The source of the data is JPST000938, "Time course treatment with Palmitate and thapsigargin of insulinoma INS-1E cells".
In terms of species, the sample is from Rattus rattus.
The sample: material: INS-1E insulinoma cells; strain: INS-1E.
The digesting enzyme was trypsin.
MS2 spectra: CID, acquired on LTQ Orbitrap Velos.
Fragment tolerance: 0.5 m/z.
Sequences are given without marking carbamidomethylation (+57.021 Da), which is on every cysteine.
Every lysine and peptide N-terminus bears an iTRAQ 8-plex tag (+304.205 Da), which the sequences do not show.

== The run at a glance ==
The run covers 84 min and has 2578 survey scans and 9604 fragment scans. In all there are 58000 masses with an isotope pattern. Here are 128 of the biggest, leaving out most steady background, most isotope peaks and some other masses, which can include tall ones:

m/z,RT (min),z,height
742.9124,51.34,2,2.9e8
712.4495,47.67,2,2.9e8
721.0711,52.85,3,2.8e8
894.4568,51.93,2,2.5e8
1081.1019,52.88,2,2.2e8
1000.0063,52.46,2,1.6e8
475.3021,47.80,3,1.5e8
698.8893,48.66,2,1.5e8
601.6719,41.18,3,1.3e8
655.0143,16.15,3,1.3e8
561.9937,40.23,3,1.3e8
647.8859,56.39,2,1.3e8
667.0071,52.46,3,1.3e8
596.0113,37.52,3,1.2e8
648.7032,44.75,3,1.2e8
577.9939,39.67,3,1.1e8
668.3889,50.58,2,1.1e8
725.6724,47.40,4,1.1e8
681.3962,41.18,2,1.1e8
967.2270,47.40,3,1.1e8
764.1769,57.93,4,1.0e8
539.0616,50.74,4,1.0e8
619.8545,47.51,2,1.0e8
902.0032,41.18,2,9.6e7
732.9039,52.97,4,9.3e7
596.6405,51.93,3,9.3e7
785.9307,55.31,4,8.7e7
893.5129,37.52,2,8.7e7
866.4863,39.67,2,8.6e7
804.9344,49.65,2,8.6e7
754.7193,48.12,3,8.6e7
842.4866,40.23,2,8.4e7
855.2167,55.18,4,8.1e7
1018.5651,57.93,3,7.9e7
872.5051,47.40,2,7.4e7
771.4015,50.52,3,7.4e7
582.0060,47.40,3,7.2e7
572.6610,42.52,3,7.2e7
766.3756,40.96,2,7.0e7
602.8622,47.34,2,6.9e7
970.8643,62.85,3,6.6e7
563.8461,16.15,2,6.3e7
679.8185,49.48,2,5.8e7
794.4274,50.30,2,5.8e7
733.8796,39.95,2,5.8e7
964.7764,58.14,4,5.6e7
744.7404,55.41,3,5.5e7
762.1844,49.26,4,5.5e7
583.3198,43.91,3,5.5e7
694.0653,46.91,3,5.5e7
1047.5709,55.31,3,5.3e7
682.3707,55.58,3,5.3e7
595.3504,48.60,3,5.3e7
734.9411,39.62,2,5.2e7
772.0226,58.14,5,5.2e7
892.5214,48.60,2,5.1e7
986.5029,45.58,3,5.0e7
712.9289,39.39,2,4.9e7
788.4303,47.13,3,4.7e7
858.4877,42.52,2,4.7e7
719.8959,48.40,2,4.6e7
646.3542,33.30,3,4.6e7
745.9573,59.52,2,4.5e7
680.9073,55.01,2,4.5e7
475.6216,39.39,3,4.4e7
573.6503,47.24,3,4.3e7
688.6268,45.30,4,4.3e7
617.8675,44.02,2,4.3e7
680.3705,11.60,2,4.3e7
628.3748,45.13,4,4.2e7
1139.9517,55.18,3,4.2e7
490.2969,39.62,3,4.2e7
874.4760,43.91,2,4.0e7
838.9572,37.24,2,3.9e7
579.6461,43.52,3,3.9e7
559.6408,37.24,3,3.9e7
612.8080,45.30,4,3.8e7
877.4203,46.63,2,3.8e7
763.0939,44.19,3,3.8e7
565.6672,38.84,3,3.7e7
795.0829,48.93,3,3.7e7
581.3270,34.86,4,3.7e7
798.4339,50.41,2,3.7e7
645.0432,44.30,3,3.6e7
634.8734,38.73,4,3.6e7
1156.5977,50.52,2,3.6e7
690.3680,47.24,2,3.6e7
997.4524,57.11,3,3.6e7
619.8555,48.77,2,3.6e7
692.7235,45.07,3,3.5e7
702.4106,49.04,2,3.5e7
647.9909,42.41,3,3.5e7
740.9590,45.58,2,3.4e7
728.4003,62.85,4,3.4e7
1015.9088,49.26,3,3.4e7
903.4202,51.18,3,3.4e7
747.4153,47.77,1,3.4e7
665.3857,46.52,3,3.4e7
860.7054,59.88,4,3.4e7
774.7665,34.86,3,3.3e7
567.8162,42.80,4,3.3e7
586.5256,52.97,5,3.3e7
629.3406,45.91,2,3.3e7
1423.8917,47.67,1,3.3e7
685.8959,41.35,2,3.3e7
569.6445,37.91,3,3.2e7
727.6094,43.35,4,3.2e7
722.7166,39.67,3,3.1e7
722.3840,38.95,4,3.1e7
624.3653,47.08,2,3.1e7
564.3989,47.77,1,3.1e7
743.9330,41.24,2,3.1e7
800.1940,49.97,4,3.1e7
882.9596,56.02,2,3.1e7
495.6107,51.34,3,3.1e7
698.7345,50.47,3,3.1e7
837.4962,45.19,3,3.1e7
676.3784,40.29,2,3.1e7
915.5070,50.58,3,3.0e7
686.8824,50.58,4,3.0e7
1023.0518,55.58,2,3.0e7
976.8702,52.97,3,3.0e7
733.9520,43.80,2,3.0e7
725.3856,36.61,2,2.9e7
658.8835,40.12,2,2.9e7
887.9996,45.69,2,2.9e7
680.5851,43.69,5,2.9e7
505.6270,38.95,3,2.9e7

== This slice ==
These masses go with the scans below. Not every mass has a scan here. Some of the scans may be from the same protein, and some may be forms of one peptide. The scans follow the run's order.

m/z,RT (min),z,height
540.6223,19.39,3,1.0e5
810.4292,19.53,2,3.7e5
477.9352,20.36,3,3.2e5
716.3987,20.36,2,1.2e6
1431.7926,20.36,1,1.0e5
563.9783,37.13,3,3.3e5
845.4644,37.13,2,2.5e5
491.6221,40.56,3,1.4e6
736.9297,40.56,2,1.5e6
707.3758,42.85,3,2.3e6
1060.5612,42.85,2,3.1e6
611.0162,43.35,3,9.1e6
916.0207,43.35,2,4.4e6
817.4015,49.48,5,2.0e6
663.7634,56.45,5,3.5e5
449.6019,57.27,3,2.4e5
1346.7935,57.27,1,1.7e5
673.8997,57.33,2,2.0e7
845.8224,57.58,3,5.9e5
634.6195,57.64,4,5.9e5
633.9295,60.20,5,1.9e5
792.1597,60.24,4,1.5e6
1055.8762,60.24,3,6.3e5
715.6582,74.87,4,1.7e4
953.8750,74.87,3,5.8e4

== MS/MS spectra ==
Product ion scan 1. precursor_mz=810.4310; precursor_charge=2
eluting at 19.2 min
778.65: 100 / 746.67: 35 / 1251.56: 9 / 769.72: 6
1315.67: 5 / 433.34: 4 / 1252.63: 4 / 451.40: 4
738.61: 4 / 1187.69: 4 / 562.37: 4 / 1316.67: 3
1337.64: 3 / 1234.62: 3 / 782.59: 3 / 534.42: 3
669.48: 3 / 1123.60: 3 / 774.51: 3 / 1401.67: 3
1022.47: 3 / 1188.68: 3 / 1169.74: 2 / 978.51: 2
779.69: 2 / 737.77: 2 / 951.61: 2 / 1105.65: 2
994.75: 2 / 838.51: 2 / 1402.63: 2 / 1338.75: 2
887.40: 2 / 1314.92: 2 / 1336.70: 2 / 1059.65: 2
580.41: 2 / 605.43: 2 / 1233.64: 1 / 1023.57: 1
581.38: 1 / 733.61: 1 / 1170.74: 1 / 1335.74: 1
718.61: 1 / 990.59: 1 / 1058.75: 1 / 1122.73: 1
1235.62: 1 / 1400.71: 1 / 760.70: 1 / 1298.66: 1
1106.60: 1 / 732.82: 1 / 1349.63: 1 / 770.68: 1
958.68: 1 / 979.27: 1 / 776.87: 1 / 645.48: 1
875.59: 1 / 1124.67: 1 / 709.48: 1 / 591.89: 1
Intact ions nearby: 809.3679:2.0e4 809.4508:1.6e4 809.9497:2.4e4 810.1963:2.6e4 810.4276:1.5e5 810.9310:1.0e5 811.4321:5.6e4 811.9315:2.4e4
Fragment annotation: 451.40 = y1, 1187.69 = y7, 562.37 = b2, 782.59 = y4, 534.42 = a2, 669.48 = y3, 1022.47 = b6, 1188.68 = y7 iso1, 951.61 = b5, 1023.57 = b6 iso1
Leading candidate: QEM[+15.9949]ELAM[+15.9949]K (90%)
Source protein: Protein RUFY3 (Rufy3, Q5FVJ0, Rattus norvegicus)

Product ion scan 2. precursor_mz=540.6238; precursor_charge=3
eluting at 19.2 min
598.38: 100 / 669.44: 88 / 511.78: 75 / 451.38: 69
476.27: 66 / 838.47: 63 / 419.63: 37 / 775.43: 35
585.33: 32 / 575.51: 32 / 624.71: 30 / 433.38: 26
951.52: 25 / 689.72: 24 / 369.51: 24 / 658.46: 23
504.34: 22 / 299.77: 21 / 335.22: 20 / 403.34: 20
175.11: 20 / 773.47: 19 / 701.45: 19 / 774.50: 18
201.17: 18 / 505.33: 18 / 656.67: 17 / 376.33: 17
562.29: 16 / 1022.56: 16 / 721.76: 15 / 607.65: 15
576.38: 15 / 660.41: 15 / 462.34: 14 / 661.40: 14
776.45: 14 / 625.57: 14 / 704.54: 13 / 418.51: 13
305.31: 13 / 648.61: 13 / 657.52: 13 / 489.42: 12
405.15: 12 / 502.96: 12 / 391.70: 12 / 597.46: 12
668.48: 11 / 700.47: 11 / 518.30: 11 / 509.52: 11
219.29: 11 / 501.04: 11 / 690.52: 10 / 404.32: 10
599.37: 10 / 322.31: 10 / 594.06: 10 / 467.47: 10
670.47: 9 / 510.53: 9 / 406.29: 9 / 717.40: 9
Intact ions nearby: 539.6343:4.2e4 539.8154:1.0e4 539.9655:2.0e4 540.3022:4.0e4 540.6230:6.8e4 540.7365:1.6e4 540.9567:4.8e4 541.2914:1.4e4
The same neutral mass as scan 1, in a different charge state and at about the same time. The peaks in common include scan 1's b2, b5, b6, y1 and y3.
Fragment annotation: 598.38 = y2, 669.44 = y3, 511.78 = b6 2+, 451.38 = y1, 476.27 = b5 2+, 838.47 = b4, 419.63 = b4 2+, 585.33 = b7 2+, 433.38 = b1 or y1-H2O, 951.52 = b5, 299.77 = y2 2+, 335.22 = y3 2+, 562.29 = b2, 1022.56 = b6, 502.96 = b6-H2O 2+, 391.70 = y4 2+, 599.37 = y2 iso1, 467.47 = b5-H2O 2+, 670.47 = y3 iso1
Leading candidate: QEM[+15.9949]ELAM[+15.9949]K (99%)
Source protein: Protein RUFY3 (Rufy3, Q5FVJ0, Rattus norvegicus)

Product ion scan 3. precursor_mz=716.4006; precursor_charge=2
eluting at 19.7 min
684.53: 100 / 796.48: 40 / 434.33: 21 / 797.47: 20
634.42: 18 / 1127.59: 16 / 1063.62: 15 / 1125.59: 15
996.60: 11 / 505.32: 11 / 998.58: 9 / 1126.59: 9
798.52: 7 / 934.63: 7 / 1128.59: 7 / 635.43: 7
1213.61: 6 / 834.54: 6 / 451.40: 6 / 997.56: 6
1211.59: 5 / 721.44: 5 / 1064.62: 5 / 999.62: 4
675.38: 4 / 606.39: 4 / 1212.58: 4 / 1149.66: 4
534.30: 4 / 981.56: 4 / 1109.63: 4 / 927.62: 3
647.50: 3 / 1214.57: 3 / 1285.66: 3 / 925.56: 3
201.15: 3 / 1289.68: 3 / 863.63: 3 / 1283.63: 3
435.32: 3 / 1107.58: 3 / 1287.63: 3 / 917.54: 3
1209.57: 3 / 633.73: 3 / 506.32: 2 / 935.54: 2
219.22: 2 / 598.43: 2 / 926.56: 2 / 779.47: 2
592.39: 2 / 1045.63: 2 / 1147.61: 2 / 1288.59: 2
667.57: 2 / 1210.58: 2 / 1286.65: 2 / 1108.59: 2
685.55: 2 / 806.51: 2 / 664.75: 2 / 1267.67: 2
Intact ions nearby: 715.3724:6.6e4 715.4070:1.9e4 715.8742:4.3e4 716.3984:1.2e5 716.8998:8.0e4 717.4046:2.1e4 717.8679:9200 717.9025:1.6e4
Fragment annotation: 434.33 = b1, 505.32 = b2, 998.58 = y6, 834.54 = b5, 451.40 = y1, 721.44 = b4, 999.62 = y6 iso1, 927.62 = y5, 435.32 = b1 iso1, 506.32 = b2 iso1, 598.43 = y2, 592.39 = b3
Leading candidate: EASEIM[+15.9949]K (80%); or EAELM[+15.9949]SK (10%)
Source protein: non-specific serine/threonine protein kinase (Mapkapk2, Q80ZF4, Rattus norvegicus), if the peptide is right

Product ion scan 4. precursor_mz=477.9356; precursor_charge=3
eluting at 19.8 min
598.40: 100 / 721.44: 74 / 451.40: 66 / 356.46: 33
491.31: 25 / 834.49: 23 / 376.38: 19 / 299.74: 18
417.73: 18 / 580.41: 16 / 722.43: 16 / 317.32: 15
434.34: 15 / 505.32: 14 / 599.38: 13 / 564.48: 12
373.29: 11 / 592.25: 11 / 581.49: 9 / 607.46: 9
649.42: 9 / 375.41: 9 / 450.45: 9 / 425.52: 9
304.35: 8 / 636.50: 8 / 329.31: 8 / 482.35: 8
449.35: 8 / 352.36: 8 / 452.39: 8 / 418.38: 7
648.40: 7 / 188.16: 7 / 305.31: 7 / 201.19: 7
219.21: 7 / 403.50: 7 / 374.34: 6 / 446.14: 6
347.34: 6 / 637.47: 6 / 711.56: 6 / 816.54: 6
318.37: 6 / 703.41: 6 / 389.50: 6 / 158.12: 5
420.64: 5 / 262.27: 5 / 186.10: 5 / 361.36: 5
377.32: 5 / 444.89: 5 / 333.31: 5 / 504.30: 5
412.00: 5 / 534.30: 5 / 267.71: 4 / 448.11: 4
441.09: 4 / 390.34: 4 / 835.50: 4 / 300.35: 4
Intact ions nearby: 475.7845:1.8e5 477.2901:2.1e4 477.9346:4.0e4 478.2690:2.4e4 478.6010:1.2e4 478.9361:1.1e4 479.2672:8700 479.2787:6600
Fragment annotation: 598.40 = y2, 721.44 = b4, 451.40 = y1, 356.46 = y3 2+, 834.49 = b5, 299.74 = y2 2+, 417.73 = b5 2+, 580.41 = y2-H2O, 722.43 = b4 iso1, 434.34 = b1, 505.32 = b2, 599.38 = y2 iso1, 592.25 = b3, 452.39 = y1 iso1, 711.56 = y3, 703.41 = b4-H2O, 361.36 = b4 2+, 835.50 = b5 iso1
Leading candidate: EASEIM[+15.9949]K (99%)
Source protein: non-specific serine/threonine protein kinase (Mapkapk2, Q80ZF4, Rattus norvegicus)

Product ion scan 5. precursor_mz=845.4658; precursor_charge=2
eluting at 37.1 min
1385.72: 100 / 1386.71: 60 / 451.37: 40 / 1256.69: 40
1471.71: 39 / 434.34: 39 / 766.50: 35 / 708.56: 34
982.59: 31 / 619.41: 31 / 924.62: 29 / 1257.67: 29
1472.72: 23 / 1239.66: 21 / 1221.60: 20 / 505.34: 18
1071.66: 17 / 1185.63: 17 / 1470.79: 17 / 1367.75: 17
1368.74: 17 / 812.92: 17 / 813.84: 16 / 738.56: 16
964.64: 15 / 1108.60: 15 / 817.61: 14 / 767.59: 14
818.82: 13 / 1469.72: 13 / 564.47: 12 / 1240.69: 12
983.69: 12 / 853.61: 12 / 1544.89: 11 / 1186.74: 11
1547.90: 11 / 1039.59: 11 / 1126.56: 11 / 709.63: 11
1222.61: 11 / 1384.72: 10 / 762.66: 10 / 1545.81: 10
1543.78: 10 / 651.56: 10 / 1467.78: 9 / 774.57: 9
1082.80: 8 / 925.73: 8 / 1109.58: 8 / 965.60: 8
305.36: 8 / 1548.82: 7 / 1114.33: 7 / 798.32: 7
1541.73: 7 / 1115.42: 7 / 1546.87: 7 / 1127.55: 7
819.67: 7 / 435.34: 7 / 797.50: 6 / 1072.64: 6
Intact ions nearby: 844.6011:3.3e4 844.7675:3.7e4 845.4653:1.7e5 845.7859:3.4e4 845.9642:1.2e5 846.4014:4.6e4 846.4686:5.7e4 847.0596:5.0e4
Fragment annotation: 451.37 = y1, 1256.69 = y9, 434.34 = b1, 766.50 = b4, 708.56 = y4, 982.59 = b6, 619.41 = b3, 924.62 = y6, 1257.67 = y9 iso1, 1239.66 = b9, 1221.60 = b9-H2O, 505.34 = b2, 1071.66 = y7, 1185.63 = y8, 738.56 = a4, 1108.60 = b8-H2O, 767.59 = b4 iso1, 564.47 = y2, 1240.69 = b9 iso1, 983.69 = b6 iso1, 853.61 = b5, 1186.74 = y8 iso1, 1039.59 = b7, 1126.56 = b8, 709.63 = y4 iso1, 651.56 = y3, 925.73 = y6 iso1, 1127.55 = b8 iso1, 435.34 = b1 iso1, 1072.64 = y7 iso1
Leading candidate: EANFSEGSLK (99%)
Source protein: SET binding protein 1 (Setbp1, A0A8I6A7F2, Rattus norvegicus)

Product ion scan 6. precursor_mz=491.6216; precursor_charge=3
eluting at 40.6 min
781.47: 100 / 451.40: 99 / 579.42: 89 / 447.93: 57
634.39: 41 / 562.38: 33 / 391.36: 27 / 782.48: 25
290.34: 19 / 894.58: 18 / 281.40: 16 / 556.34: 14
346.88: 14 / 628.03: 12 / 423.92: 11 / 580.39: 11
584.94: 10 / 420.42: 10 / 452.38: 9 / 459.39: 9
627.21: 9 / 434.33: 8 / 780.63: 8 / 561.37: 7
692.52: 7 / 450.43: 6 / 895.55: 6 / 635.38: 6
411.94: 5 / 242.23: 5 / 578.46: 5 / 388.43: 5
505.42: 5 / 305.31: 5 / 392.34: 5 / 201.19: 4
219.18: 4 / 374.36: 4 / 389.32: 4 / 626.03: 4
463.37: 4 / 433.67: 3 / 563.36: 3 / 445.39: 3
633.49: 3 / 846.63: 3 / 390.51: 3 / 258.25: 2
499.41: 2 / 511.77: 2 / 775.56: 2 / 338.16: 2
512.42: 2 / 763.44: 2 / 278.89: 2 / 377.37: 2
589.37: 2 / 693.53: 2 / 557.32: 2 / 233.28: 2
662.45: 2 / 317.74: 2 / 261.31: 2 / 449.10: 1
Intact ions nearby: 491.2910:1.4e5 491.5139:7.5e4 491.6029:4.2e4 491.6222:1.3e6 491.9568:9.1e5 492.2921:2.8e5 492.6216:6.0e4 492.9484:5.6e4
Fragment annotation: 781.47 = b4, 451.40 = y1, 579.42 = y2, 447.93 = b5 2+, 634.39 = b3, 562.38 = y2-NH3, 391.36 = b4 2+, 782.48 = b4 iso1, 290.34 = y2 2+, 894.58 = b5, 346.88 = y3 2+, 580.39 = y2 iso1, 420.42 = y4 2+, 452.38 = y1 iso1, 434.33 = b1, 692.52 = y3, 895.55 = b5 iso1, 635.38 = b3 iso1, 505.42 = b2, 563.36 = y2-NH3 iso1, 763.44 = b4-H2O, 693.53 = y3 iso1
Leading candidate: EAEFLQK (99%)
Source protein: Phosphatidylinositol 4-phosphate 5-kinase type-1 beta (Pip5k1b, Q5CZZ9, Rattus norvegicus) (or a close relative)

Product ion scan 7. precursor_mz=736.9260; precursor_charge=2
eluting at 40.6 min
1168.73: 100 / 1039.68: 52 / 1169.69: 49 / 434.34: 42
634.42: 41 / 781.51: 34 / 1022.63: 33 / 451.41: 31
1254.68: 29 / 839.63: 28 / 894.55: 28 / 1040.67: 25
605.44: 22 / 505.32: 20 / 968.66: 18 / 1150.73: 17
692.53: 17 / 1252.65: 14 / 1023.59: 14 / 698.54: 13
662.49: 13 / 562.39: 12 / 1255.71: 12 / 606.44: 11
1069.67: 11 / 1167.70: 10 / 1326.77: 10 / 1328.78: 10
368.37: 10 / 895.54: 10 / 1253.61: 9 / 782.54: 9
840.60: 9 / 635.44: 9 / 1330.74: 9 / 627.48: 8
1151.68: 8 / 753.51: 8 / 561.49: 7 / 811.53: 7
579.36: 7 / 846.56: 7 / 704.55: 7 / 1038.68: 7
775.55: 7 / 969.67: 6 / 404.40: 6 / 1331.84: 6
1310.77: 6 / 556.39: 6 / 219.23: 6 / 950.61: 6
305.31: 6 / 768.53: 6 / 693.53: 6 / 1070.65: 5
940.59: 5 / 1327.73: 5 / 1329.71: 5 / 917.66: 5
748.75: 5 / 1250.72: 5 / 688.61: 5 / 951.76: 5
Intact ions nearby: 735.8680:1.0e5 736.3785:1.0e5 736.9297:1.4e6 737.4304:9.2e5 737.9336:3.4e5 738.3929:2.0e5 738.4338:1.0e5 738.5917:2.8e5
The same neutral mass as scan 6, at another charge and at about the same time. The peaks in common include that scan's b1, b2, b3, b4, b5, y1, y2 and y3.
Fragment annotation: 1039.68 = y6, 434.34 = b1, 634.42 = b3, 781.51 = b4, 1022.63 = b6, 451.41 = y1, 839.63 = y4, 894.55 = b5, 1040.67 = y6 iso1, 505.32 = b2, 968.66 = y5, 692.53 = y3, 1023.59 = b6 iso1, 562.39 = y2-NH3, 895.54 = b5 iso1, 782.54 = b4 iso1, 840.60 = y4 iso1, 635.44 = b3 iso1, 753.51 = a4, 561.49 = y2-H2O, 579.36 = y2, 969.67 = y5 iso1, 950.61 = y5-H2O, 693.53 = y3 iso1
Leading candidate: EAEFLQK (90%)
Source protein: Phosphatidylinositol 4-phosphate 5-kinase type-1 beta (Pip5k1b, Q5CZZ9, Rattus norvegicus) (or a close relative)

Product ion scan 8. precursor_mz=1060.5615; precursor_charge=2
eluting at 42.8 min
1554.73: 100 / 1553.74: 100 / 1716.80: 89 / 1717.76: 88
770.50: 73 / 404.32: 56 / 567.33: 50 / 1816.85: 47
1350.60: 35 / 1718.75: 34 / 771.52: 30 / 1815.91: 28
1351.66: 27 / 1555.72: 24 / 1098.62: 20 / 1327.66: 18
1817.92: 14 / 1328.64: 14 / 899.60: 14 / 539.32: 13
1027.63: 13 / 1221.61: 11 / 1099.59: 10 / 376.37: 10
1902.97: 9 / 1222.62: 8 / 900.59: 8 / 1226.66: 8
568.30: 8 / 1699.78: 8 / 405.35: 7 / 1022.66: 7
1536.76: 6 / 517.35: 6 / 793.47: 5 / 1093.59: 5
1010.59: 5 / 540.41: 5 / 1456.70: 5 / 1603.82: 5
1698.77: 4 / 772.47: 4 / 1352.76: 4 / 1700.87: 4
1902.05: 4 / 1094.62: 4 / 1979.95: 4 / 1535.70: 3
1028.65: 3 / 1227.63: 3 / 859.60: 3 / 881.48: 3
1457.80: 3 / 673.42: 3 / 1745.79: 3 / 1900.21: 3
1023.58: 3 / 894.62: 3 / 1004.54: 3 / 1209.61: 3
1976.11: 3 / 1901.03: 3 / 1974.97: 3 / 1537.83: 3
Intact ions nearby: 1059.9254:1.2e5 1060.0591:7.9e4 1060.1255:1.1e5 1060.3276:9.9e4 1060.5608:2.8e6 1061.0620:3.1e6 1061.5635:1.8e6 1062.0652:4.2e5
Fragment annotation: 1554.73 = y15 iso1, 1553.74 = y15, 1716.80 = y16, 1717.76 = y16 iso1, 770.50 = y8, 404.32 = b1, 567.33 = b2, 1350.60 = b9, 771.52 = y8 iso1, 1815.91 = b15-NH3, 1351.66 = b9 iso1, 1098.62 = y11, 1327.66 = y13, 1328.64 = y13 iso1, 899.60 = y9, 539.32 = a2, 1027.63 = y10, 1221.61 = b8, 1099.59 = y11 iso1, 376.37 = a1, 1222.62 = b8 iso1, 900.59 = y9 iso1, 1226.66 = y12, 568.30 = b2 iso1, 1699.78 = y16-NH3, 405.35 = b1 iso1, 1022.66 = b6, 1536.76 = y15-NH3, 517.35 = y5, 793.47 = b4, 1093.59 = b7, 1010.59 = y10-NH3, 1456.70 = y14, 1603.82 = b12, 1698.77 = y16-H2O, 1700.87 = y16-NH3 iso1, 1094.62 = b7 iso1, 1535.70 = y15-H2O, 1028.65 = y10 iso1, 1227.63 = y12 iso1, 881.48 = y9-H2O, 1457.80 = y14 iso1, 673.42 = y7, 1745.79 = b14, 1023.58 = b6 iso1, 894.62 = b5, 1004.54 = b6-H2O, 1209.61 = y12-NH3, 1537.83 = y15-NH3 iso1
Leading candidate: VYPETQAQEPGVAASLR (99%)
Source protein: Follistatin-like 4 (Fstl4, A0A8I5ZYD0, Rattus norvegicus)

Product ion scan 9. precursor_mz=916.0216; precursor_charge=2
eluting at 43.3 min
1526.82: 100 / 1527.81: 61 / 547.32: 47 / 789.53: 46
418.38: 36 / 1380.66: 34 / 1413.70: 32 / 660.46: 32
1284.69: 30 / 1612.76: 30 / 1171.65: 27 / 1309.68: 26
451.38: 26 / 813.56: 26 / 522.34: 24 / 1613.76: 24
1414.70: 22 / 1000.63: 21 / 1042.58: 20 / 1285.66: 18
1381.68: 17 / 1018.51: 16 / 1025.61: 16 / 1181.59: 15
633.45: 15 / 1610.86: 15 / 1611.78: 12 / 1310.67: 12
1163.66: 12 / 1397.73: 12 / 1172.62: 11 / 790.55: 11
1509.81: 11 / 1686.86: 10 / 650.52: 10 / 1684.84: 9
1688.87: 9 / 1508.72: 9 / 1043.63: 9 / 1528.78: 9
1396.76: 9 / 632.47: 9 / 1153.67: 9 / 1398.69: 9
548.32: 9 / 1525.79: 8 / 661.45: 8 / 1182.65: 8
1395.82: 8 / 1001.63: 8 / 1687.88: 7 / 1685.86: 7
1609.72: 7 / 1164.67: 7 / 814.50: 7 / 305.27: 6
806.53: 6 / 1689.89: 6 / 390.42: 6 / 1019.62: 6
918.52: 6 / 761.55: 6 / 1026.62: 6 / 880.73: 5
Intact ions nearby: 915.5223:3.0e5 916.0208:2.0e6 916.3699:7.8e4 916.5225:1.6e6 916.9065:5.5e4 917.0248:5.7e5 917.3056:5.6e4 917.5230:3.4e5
Fragment annotation: 547.32 = b2, 789.53 = b4, 418.38 = b1, 1380.66 = b9, 1413.70 = y9, 660.46 = b3, 1284.69 = y8, 1171.65 = y7, 1309.68 = b8, 451.38 = y1, 813.56 = y4, 522.34 = y2, 1414.70 = y9 iso1, 1000.63 = b6-H2O, 1042.58 = y6, 1285.66 = y8 iso1, 1381.68 = b9 iso1, 1018.51 = b6, 1025.61 = y6-NH3, 1181.59 = b7, 633.45 = y3-NH3, 1310.67 = b8 iso1, 1163.66 = b7-H2O, 1172.62 = y7 iso1, 790.55 = b4 iso1, 650.52 = y3, 1043.63 = y6 iso1, 1396.76 = y9-NH3, 632.47 = a3 or y3-H2O, 1153.67 = a7 or y7-H2O, 548.32 = b2 iso1, 661.45 = b3 iso1, 1182.65 = b7 iso1, 1395.82 = y9-H2O, 814.50 = y4 iso1, 390.42 = a1, 1019.62 = b6 iso1, 761.55 = a4, 1026.62 = y6-NH3 iso1
Leading candidate: LELEQTYQAK (99%)
Source protein: Lamin B2 (Lmnb2, A0A8I5ZMS1, Rattus norvegicus)

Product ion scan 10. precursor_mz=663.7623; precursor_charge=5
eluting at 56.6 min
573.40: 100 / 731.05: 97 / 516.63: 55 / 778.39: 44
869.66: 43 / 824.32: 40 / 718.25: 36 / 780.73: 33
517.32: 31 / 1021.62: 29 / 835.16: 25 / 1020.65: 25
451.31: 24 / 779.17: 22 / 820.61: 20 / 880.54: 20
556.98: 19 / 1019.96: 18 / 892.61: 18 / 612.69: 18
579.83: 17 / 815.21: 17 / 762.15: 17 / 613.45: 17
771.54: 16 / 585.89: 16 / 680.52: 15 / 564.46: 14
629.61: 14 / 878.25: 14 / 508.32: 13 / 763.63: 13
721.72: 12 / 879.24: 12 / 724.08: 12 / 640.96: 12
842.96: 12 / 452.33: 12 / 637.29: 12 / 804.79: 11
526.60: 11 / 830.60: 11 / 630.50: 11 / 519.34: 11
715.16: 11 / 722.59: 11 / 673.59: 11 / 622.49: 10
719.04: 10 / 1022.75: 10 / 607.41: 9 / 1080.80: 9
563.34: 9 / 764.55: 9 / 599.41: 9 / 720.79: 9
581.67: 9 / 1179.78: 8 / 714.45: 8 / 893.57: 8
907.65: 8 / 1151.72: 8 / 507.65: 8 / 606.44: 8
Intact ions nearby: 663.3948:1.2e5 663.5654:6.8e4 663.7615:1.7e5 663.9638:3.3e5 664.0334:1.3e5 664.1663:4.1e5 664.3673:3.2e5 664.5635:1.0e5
Fragment annotation: 573.40 = y7 2+, 731.05 = y10 2+, 516.63 = y6 2+, 778.39 = b8 2+, 869.66 = b10-H2O 2+, 824.32 = y12 2+, 780.73 = y11 2+, 835.16 = b9 2+, 451.31 = y1, 880.54 = y13 2+, 771.54 = y4-H2O or y11-H2O 2+, 640.96 = b6 2+, 714.45 = b7 2+, 1151.72 = y18-H2O 2+
Leading candidate: KEEVADFQLSVDSLLENNSHK (99%)
Source protein: Probable arginine--tRNA ligase, mitochondrial (Rars2, B0BNA3, Rattus norvegicus)

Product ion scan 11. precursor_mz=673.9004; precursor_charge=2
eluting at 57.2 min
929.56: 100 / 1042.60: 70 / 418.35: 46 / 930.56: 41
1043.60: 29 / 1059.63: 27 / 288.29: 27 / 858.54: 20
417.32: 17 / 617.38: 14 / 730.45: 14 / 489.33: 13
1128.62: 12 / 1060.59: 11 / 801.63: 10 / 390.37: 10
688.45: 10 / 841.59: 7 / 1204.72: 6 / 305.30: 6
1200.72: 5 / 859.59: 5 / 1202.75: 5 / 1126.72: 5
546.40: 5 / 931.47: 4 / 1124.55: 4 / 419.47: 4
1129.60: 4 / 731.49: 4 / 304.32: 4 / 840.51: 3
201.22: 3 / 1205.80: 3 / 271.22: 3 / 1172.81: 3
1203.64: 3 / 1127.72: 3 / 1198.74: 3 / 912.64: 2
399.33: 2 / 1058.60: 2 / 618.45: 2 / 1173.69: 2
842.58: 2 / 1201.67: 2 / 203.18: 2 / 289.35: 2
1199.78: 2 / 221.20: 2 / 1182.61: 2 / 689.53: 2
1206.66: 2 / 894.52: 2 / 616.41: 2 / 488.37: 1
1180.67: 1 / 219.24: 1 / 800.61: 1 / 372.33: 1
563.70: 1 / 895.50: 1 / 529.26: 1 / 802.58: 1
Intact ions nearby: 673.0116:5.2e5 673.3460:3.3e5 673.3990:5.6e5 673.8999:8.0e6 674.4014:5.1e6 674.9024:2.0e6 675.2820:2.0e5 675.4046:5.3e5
Fragment annotation: 929.56 = y8, 1042.60 = b7-NH3, 418.35 = b1, 1043.60 = b7-NH3 iso1, 1059.63 = b7, 288.29 = y2, 858.54 = y7, 417.32 = y3, 617.38 = b3, 730.45 = y6, 489.33 = b2, 1060.59 = b7 iso1, 801.63 = b5, 390.37 = a1, 688.45 = b4, 841.59 = y7-NH3, 859.59 = y7 iso1, 546.40 = y4, 419.47 = b1 iso1, 731.49 = y6 iso1, 840.51 = y7-H2O, 271.22 = y2-NH3, 1172.81 = b8, 912.64 = b6-H2O, 399.33 = y3-H2O, 618.45 = b3 iso1, 1173.69 = b8 iso1, 842.58 = y7-NH3 iso1, 689.53 = b4 iso1, 802.58 = b5 iso1
Leading candidate: IAQALEELR (99%)
Source protein: Lamin B2 (Lmnb2, A0A8I5ZMS1, Rattus norvegicus)

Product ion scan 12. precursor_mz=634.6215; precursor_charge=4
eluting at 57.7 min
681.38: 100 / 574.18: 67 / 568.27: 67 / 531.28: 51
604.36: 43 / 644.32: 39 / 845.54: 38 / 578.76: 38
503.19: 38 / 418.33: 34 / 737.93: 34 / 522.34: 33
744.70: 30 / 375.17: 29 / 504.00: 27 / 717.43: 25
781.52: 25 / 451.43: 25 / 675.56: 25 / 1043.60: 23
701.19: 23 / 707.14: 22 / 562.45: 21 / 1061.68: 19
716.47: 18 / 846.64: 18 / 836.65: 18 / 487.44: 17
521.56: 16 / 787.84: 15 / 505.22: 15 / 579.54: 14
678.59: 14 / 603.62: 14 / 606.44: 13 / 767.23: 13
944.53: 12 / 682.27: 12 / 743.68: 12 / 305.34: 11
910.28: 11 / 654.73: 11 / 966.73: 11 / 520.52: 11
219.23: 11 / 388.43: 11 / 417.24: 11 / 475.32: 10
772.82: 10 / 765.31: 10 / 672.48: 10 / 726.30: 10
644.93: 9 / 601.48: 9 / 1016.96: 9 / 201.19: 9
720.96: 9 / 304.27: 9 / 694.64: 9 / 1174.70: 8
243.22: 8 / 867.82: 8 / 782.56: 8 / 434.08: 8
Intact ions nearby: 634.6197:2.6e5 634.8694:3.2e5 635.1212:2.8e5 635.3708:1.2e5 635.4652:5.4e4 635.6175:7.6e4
Fragment annotation: 681.38 = y9 2+, 574.18 = y5, 568.27 = y7 2+, 531.28 = b7 2+, 604.36 = b3, 644.32 = b9 2+, 845.54 = y12 2+, 578.76 = b8-H2O 2+, 503.19 = y4, 418.33 = b1, 737.93 = y10 2+, 375.17 = y3, 717.43 = b4, 781.52 = y11 2+, 1043.60 = b7-H2O, 1061.68 = b7, 836.65 = y12-H2O 2+, 521.56 = y11 3+, 910.28 = y13 2+, 966.73 = y14 2+, 417.24 = y8 3+, 475.32 = b2, 304.27 = y2, 1174.70 = b8
Leading candidate: IGELEQSLLLEKAQAER (99%)
Source protein: CAP-Gly domain-containing linker protein 2 (Clip2, O55156, Rattus norvegicus)

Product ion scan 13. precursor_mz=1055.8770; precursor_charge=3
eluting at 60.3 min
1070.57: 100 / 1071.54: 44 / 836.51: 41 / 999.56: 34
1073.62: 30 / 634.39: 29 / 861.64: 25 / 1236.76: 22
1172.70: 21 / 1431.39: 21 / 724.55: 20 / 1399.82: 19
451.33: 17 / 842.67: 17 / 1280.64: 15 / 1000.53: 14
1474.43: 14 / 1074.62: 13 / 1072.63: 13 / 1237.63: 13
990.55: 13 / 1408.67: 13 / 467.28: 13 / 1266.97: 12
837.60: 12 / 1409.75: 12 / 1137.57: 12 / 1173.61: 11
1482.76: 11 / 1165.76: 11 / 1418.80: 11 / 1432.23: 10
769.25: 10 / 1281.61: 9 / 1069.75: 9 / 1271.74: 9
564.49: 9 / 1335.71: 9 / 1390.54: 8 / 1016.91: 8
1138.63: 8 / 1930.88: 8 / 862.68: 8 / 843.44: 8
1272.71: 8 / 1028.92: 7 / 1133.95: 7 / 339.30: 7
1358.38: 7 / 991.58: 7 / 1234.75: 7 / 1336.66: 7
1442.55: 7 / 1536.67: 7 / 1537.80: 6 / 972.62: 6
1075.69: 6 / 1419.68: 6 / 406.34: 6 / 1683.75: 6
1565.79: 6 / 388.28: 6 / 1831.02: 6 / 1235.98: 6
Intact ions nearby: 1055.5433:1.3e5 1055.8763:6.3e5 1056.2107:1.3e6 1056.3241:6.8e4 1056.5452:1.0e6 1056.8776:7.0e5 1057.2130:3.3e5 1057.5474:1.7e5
Fragment annotation: 1070.57 = b7, 1071.54 = b7 iso1, 836.51 = b5, 999.56 = b6, 634.39 = b3, 861.64 = y4, 1236.76 = y7, 724.55 = y3, 451.33 = y1, 842.67 = b12 2+, 1280.64 = b9, 1000.53 = b6 iso1, 1237.63 = y7 iso1, 990.55 = y5, 1408.67 = b10, 1266.97 = y18 2+, 837.60 = b5 iso1, 1409.75 = b10 iso1, 1137.57 = y6, 1482.76 = y9, 1165.76 = y16 2+, 769.25 = b11 2+, 1281.61 = b9 iso1, 564.49 = y2, 1335.71 = y8, 1138.63 = y6 iso1, 862.68 = y4 iso1, 1358.38 = b20 2+, 991.58 = y5 iso1, 1336.66 = y8 iso1, 1536.67 = b11, 1537.80 = b11 iso1, 972.62 = y5-H2O, 406.34 = b1, 1683.75 = b12, 1831.02 = b13
Leading candidate: TLDSDYAPLQQFFVVM[+15.9949]EHCLK (99%)
Source protein: Protein RUFY3 (Rufy3, Q5FVJ0, Rattus norvegicus)

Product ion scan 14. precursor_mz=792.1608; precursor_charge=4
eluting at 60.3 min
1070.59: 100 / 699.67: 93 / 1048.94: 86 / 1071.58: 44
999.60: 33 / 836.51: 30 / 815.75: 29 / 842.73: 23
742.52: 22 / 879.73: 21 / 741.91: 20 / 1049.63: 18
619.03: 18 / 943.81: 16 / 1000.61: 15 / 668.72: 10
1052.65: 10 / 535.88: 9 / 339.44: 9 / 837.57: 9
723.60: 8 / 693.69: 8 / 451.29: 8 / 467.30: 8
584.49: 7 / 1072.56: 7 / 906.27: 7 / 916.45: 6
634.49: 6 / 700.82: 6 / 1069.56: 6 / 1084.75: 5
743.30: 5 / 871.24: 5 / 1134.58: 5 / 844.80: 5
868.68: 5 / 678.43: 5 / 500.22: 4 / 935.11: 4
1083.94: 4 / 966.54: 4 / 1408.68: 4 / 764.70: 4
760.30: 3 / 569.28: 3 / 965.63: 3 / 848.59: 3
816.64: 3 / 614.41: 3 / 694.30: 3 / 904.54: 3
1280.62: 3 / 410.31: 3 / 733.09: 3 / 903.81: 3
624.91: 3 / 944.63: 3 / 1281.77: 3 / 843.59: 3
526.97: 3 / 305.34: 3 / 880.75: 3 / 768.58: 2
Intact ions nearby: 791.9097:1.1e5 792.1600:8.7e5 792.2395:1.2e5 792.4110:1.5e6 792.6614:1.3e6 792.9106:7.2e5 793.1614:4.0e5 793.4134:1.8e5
The same neutral mass as scan 13, at another charge and at about the same time. Shared peaks include scan 13's b3, b5, b6, b7, b9, b10, b12 2+ and y1.
Fragment annotation: 1070.59 = b7, 699.67 = y14 3+, 1048.94 = y14 2+, 1071.58 = b7 iso1, 999.60 = b6, 836.51 = b5, 815.75 = y10 2+, 842.73 = b12 2+, 879.73 = y11 2+, 741.91 = y9 2+, 619.03 = y7 2+, 943.81 = y12 2+, 1000.61 = b6 iso1, 668.72 = y8 2+, 1052.65 = b7-H2O, 535.88 = b7 2+, 837.57 = b5 iso1, 451.29 = y1, 634.49 = b3, 1408.68 = b10, 965.63 = b14 2+, 1280.62 = b9, 1281.77 = b9 iso1
Leading candidate: TLDSDYAPLQQFFVVM[+15.9949]EHCLK (99%)
Source protein: Protein RUFY3 (Rufy3, Q5FVJ0, Rattus norvegicus)

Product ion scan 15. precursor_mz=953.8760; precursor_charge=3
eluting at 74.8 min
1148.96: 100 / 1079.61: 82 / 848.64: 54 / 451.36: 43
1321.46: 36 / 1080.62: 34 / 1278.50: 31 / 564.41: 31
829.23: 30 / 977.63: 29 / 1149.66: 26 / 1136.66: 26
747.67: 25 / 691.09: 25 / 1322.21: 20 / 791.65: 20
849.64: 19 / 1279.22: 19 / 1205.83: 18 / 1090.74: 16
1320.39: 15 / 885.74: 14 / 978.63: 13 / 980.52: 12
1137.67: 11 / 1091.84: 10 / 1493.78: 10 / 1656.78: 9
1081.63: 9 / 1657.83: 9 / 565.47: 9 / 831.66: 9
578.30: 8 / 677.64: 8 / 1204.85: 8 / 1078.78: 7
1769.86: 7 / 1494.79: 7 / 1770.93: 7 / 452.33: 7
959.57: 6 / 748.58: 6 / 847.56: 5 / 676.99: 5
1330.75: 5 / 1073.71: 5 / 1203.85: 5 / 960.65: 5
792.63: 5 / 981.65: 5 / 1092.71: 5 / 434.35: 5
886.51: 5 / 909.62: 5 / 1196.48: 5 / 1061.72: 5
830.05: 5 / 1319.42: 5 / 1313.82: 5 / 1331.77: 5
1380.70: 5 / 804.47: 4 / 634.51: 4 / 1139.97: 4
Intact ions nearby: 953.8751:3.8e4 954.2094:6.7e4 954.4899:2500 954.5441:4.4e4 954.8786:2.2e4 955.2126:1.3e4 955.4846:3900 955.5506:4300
Fragment annotation: 1148.96 = b18 2+, 1079.61 = b7, 848.64 = y5, 451.36 = y1, 1080.62 = b7 iso1, 564.41 = y2, 829.23 = b12 2+, 977.63 = y6, 1136.66 = b8, 747.67 = b11 2+, 691.09 = b10 2+, 791.65 = y4, 849.64 = y5 iso1, 1090.74 = y7, 885.74 = b13 2+, 978.63 = y6 iso1, 980.52 = b6, 1137.67 = b8 iso1, 1091.84 = y7 iso1, 1493.78 = b11, 1656.78 = b12, 1657.83 = b12 iso1, 565.47 = y2 iso1, 831.66 = y5-NH3, 677.64 = y3, 1204.85 = y19-H2O 2+, 1769.86 = b13, 1494.79 = b11 iso1, 1770.93 = b13 iso1, 452.33 = y1 iso1, 959.57 = y6-H2O, 1073.71 = y7-NH3, 1203.85 = y8, 792.63 = y4 iso1, 981.65 = b6 iso1, 909.62 = b5, 1061.72 = b7-H2O, 1380.70 = b10, 634.51 = b3
Leading candidate: ESIQM[+15.9949]AVGPFLYILEGNLLK (99%)
Source protein: Lysophosphatidic acid phosphatase type 6 (Acp6, F6Q1U6, Rattus norvegicus)

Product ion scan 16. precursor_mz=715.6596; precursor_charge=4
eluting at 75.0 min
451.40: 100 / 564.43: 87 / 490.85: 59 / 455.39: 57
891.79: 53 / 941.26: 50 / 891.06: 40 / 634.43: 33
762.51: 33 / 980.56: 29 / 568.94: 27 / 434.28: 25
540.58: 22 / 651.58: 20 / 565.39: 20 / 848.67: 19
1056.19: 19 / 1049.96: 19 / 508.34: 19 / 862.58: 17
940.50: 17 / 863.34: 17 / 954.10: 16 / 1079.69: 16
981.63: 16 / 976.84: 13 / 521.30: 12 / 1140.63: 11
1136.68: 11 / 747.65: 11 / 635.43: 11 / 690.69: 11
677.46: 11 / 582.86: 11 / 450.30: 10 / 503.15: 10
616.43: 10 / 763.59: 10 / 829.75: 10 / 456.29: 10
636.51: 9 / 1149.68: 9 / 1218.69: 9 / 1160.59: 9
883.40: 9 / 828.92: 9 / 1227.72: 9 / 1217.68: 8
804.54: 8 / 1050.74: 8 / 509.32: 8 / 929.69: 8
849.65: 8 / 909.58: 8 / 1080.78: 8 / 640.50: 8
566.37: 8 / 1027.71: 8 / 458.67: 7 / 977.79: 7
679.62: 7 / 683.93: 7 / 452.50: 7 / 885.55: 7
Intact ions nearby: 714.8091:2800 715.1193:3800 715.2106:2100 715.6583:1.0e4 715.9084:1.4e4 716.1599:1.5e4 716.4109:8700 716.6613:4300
The same neutral mass as scan 15, in a different charge state and at about the same time. The peaks in common include scan 15's b8, b11 2+, b12 2+, b13 2+, y1, y2, y3 and y5.
Fragment annotation: 451.40 = y1, 564.43 = y2, 490.85 = b6 2+, 455.39 = b5 2+, 891.06 = y13 2+, 634.43 = b3, 762.51 = b4, 980.56 = b6, 434.28 = b1, 565.39 = y2 iso1, 848.67 = y5, 1049.96 = y16 2+, 862.58 = y12 2+, 940.50 = y14 2+, 1079.69 = b7, 981.63 = b6 iso1, 521.30 = b2, 1136.68 = b8, 747.65 = b11 2+, 635.43 = b3 iso1, 677.46 = y3, 616.43 = b3-H2O, 763.59 = b4 iso1, 828.92 = b12 2+, 849.65 = y5 iso1, 909.58 = b5, 1080.78 = b7 iso1, 683.93 = y9 2+, 452.50 = y1 iso1, 885.55 = b13 2+
Leading candidate: ESIQM[+15.9949]AVGPFLYILEGNLLK (99%)
Source protein: Lysophosphatidic acid phosphatase type 6 (Acp6, F6Q1U6, Rattus norvegicus)

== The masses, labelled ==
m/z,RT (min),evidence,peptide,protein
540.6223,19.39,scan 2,QEM[+15.9949]ELAM[+15.9949]K,Rufy3
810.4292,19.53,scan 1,QEM[+15.9949]ELAM[+15.9949]K,Rufy3
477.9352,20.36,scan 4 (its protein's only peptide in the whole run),EASEIM[+15.9949]K,Mapkapk2 (rests on one peptide)
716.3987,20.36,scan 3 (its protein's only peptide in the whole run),EASEIM[+15.9949]K (uncertain),"Mapkapk2, if the peptide is right (rests on one peptide)"
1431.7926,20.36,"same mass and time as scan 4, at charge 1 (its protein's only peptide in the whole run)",EASEIM[+15.9949]K,Mapkapk2 (rests on one peptide)
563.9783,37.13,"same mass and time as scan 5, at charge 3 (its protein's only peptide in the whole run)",EANFSEGSLK,Setbp1 (rests on one peptide)
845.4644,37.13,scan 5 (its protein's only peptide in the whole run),EANFSEGSLK,Setbp1 (rests on one peptide)
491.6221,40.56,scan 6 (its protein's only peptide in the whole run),EAEFLQK,Pip5k1b (or a close relative) (rests on one peptide)
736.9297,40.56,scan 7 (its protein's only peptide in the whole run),EAEFLQK,Pip5k1b (or a close relative) (rests on one peptide)
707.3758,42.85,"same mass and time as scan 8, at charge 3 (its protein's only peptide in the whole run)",VYPETQAQEPGVAASLR,Fstl4 (rests on one peptide)
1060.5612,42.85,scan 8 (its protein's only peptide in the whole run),VYPETQAQEPGVAASLR,Fstl4 (rests on one peptide)
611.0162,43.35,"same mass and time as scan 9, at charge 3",LELEQTYQAK,Lmnb2
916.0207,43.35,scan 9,LELEQTYQAK,Lmnb2
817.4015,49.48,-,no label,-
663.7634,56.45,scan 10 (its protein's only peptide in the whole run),KEEVADFQLSVDSLLENNSHK,Rars2 (rests on one peptide)
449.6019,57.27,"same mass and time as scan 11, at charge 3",IAQALEELR,Lmnb2
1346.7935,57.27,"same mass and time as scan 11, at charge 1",IAQALEELR,Lmnb2
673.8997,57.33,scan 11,IAQALEELR,Lmnb2
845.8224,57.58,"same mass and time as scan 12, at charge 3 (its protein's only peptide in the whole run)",IGELEQSLLLEKAQAER,Clip2 (rests on one peptide)
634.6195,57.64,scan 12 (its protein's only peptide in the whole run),IGELEQSLLLEKAQAER,Clip2 (rests on one peptide)
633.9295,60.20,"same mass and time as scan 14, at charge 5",TLDSDYAPLQQFFVVM[+15.9949]EHCLK,Rufy3
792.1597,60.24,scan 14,TLDSDYAPLQQFFVVM[+15.9949]EHCLK,Rufy3
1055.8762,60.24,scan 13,TLDSDYAPLQQFFVVM[+15.9949]EHCLK,Rufy3
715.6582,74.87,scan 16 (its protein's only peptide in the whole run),ESIQM[+15.9949]AVGPFLYILEGNLLK,Acp6 (rests on one peptide)
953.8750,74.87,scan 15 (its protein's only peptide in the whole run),ESIQM[+15.9949]AVGPFLYILEGNLLK,Acp6 (rests on one peptide)

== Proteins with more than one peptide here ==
- Scans 1, 2, 13 and 14: 2 peptides of Protein RUFY3 (Rufy3, Q5FVJ0, Rattus norvegicus). These scans cover residues 93-113 and 371-378 of its 469 residues.
- Scans 9 and 11: 2 peptides of Lamin B2 (Lmnb2, A0A8I5ZMS1, Rattus norvegicus). These scans cover residues 252-260 and 272-281 of its 585 residues.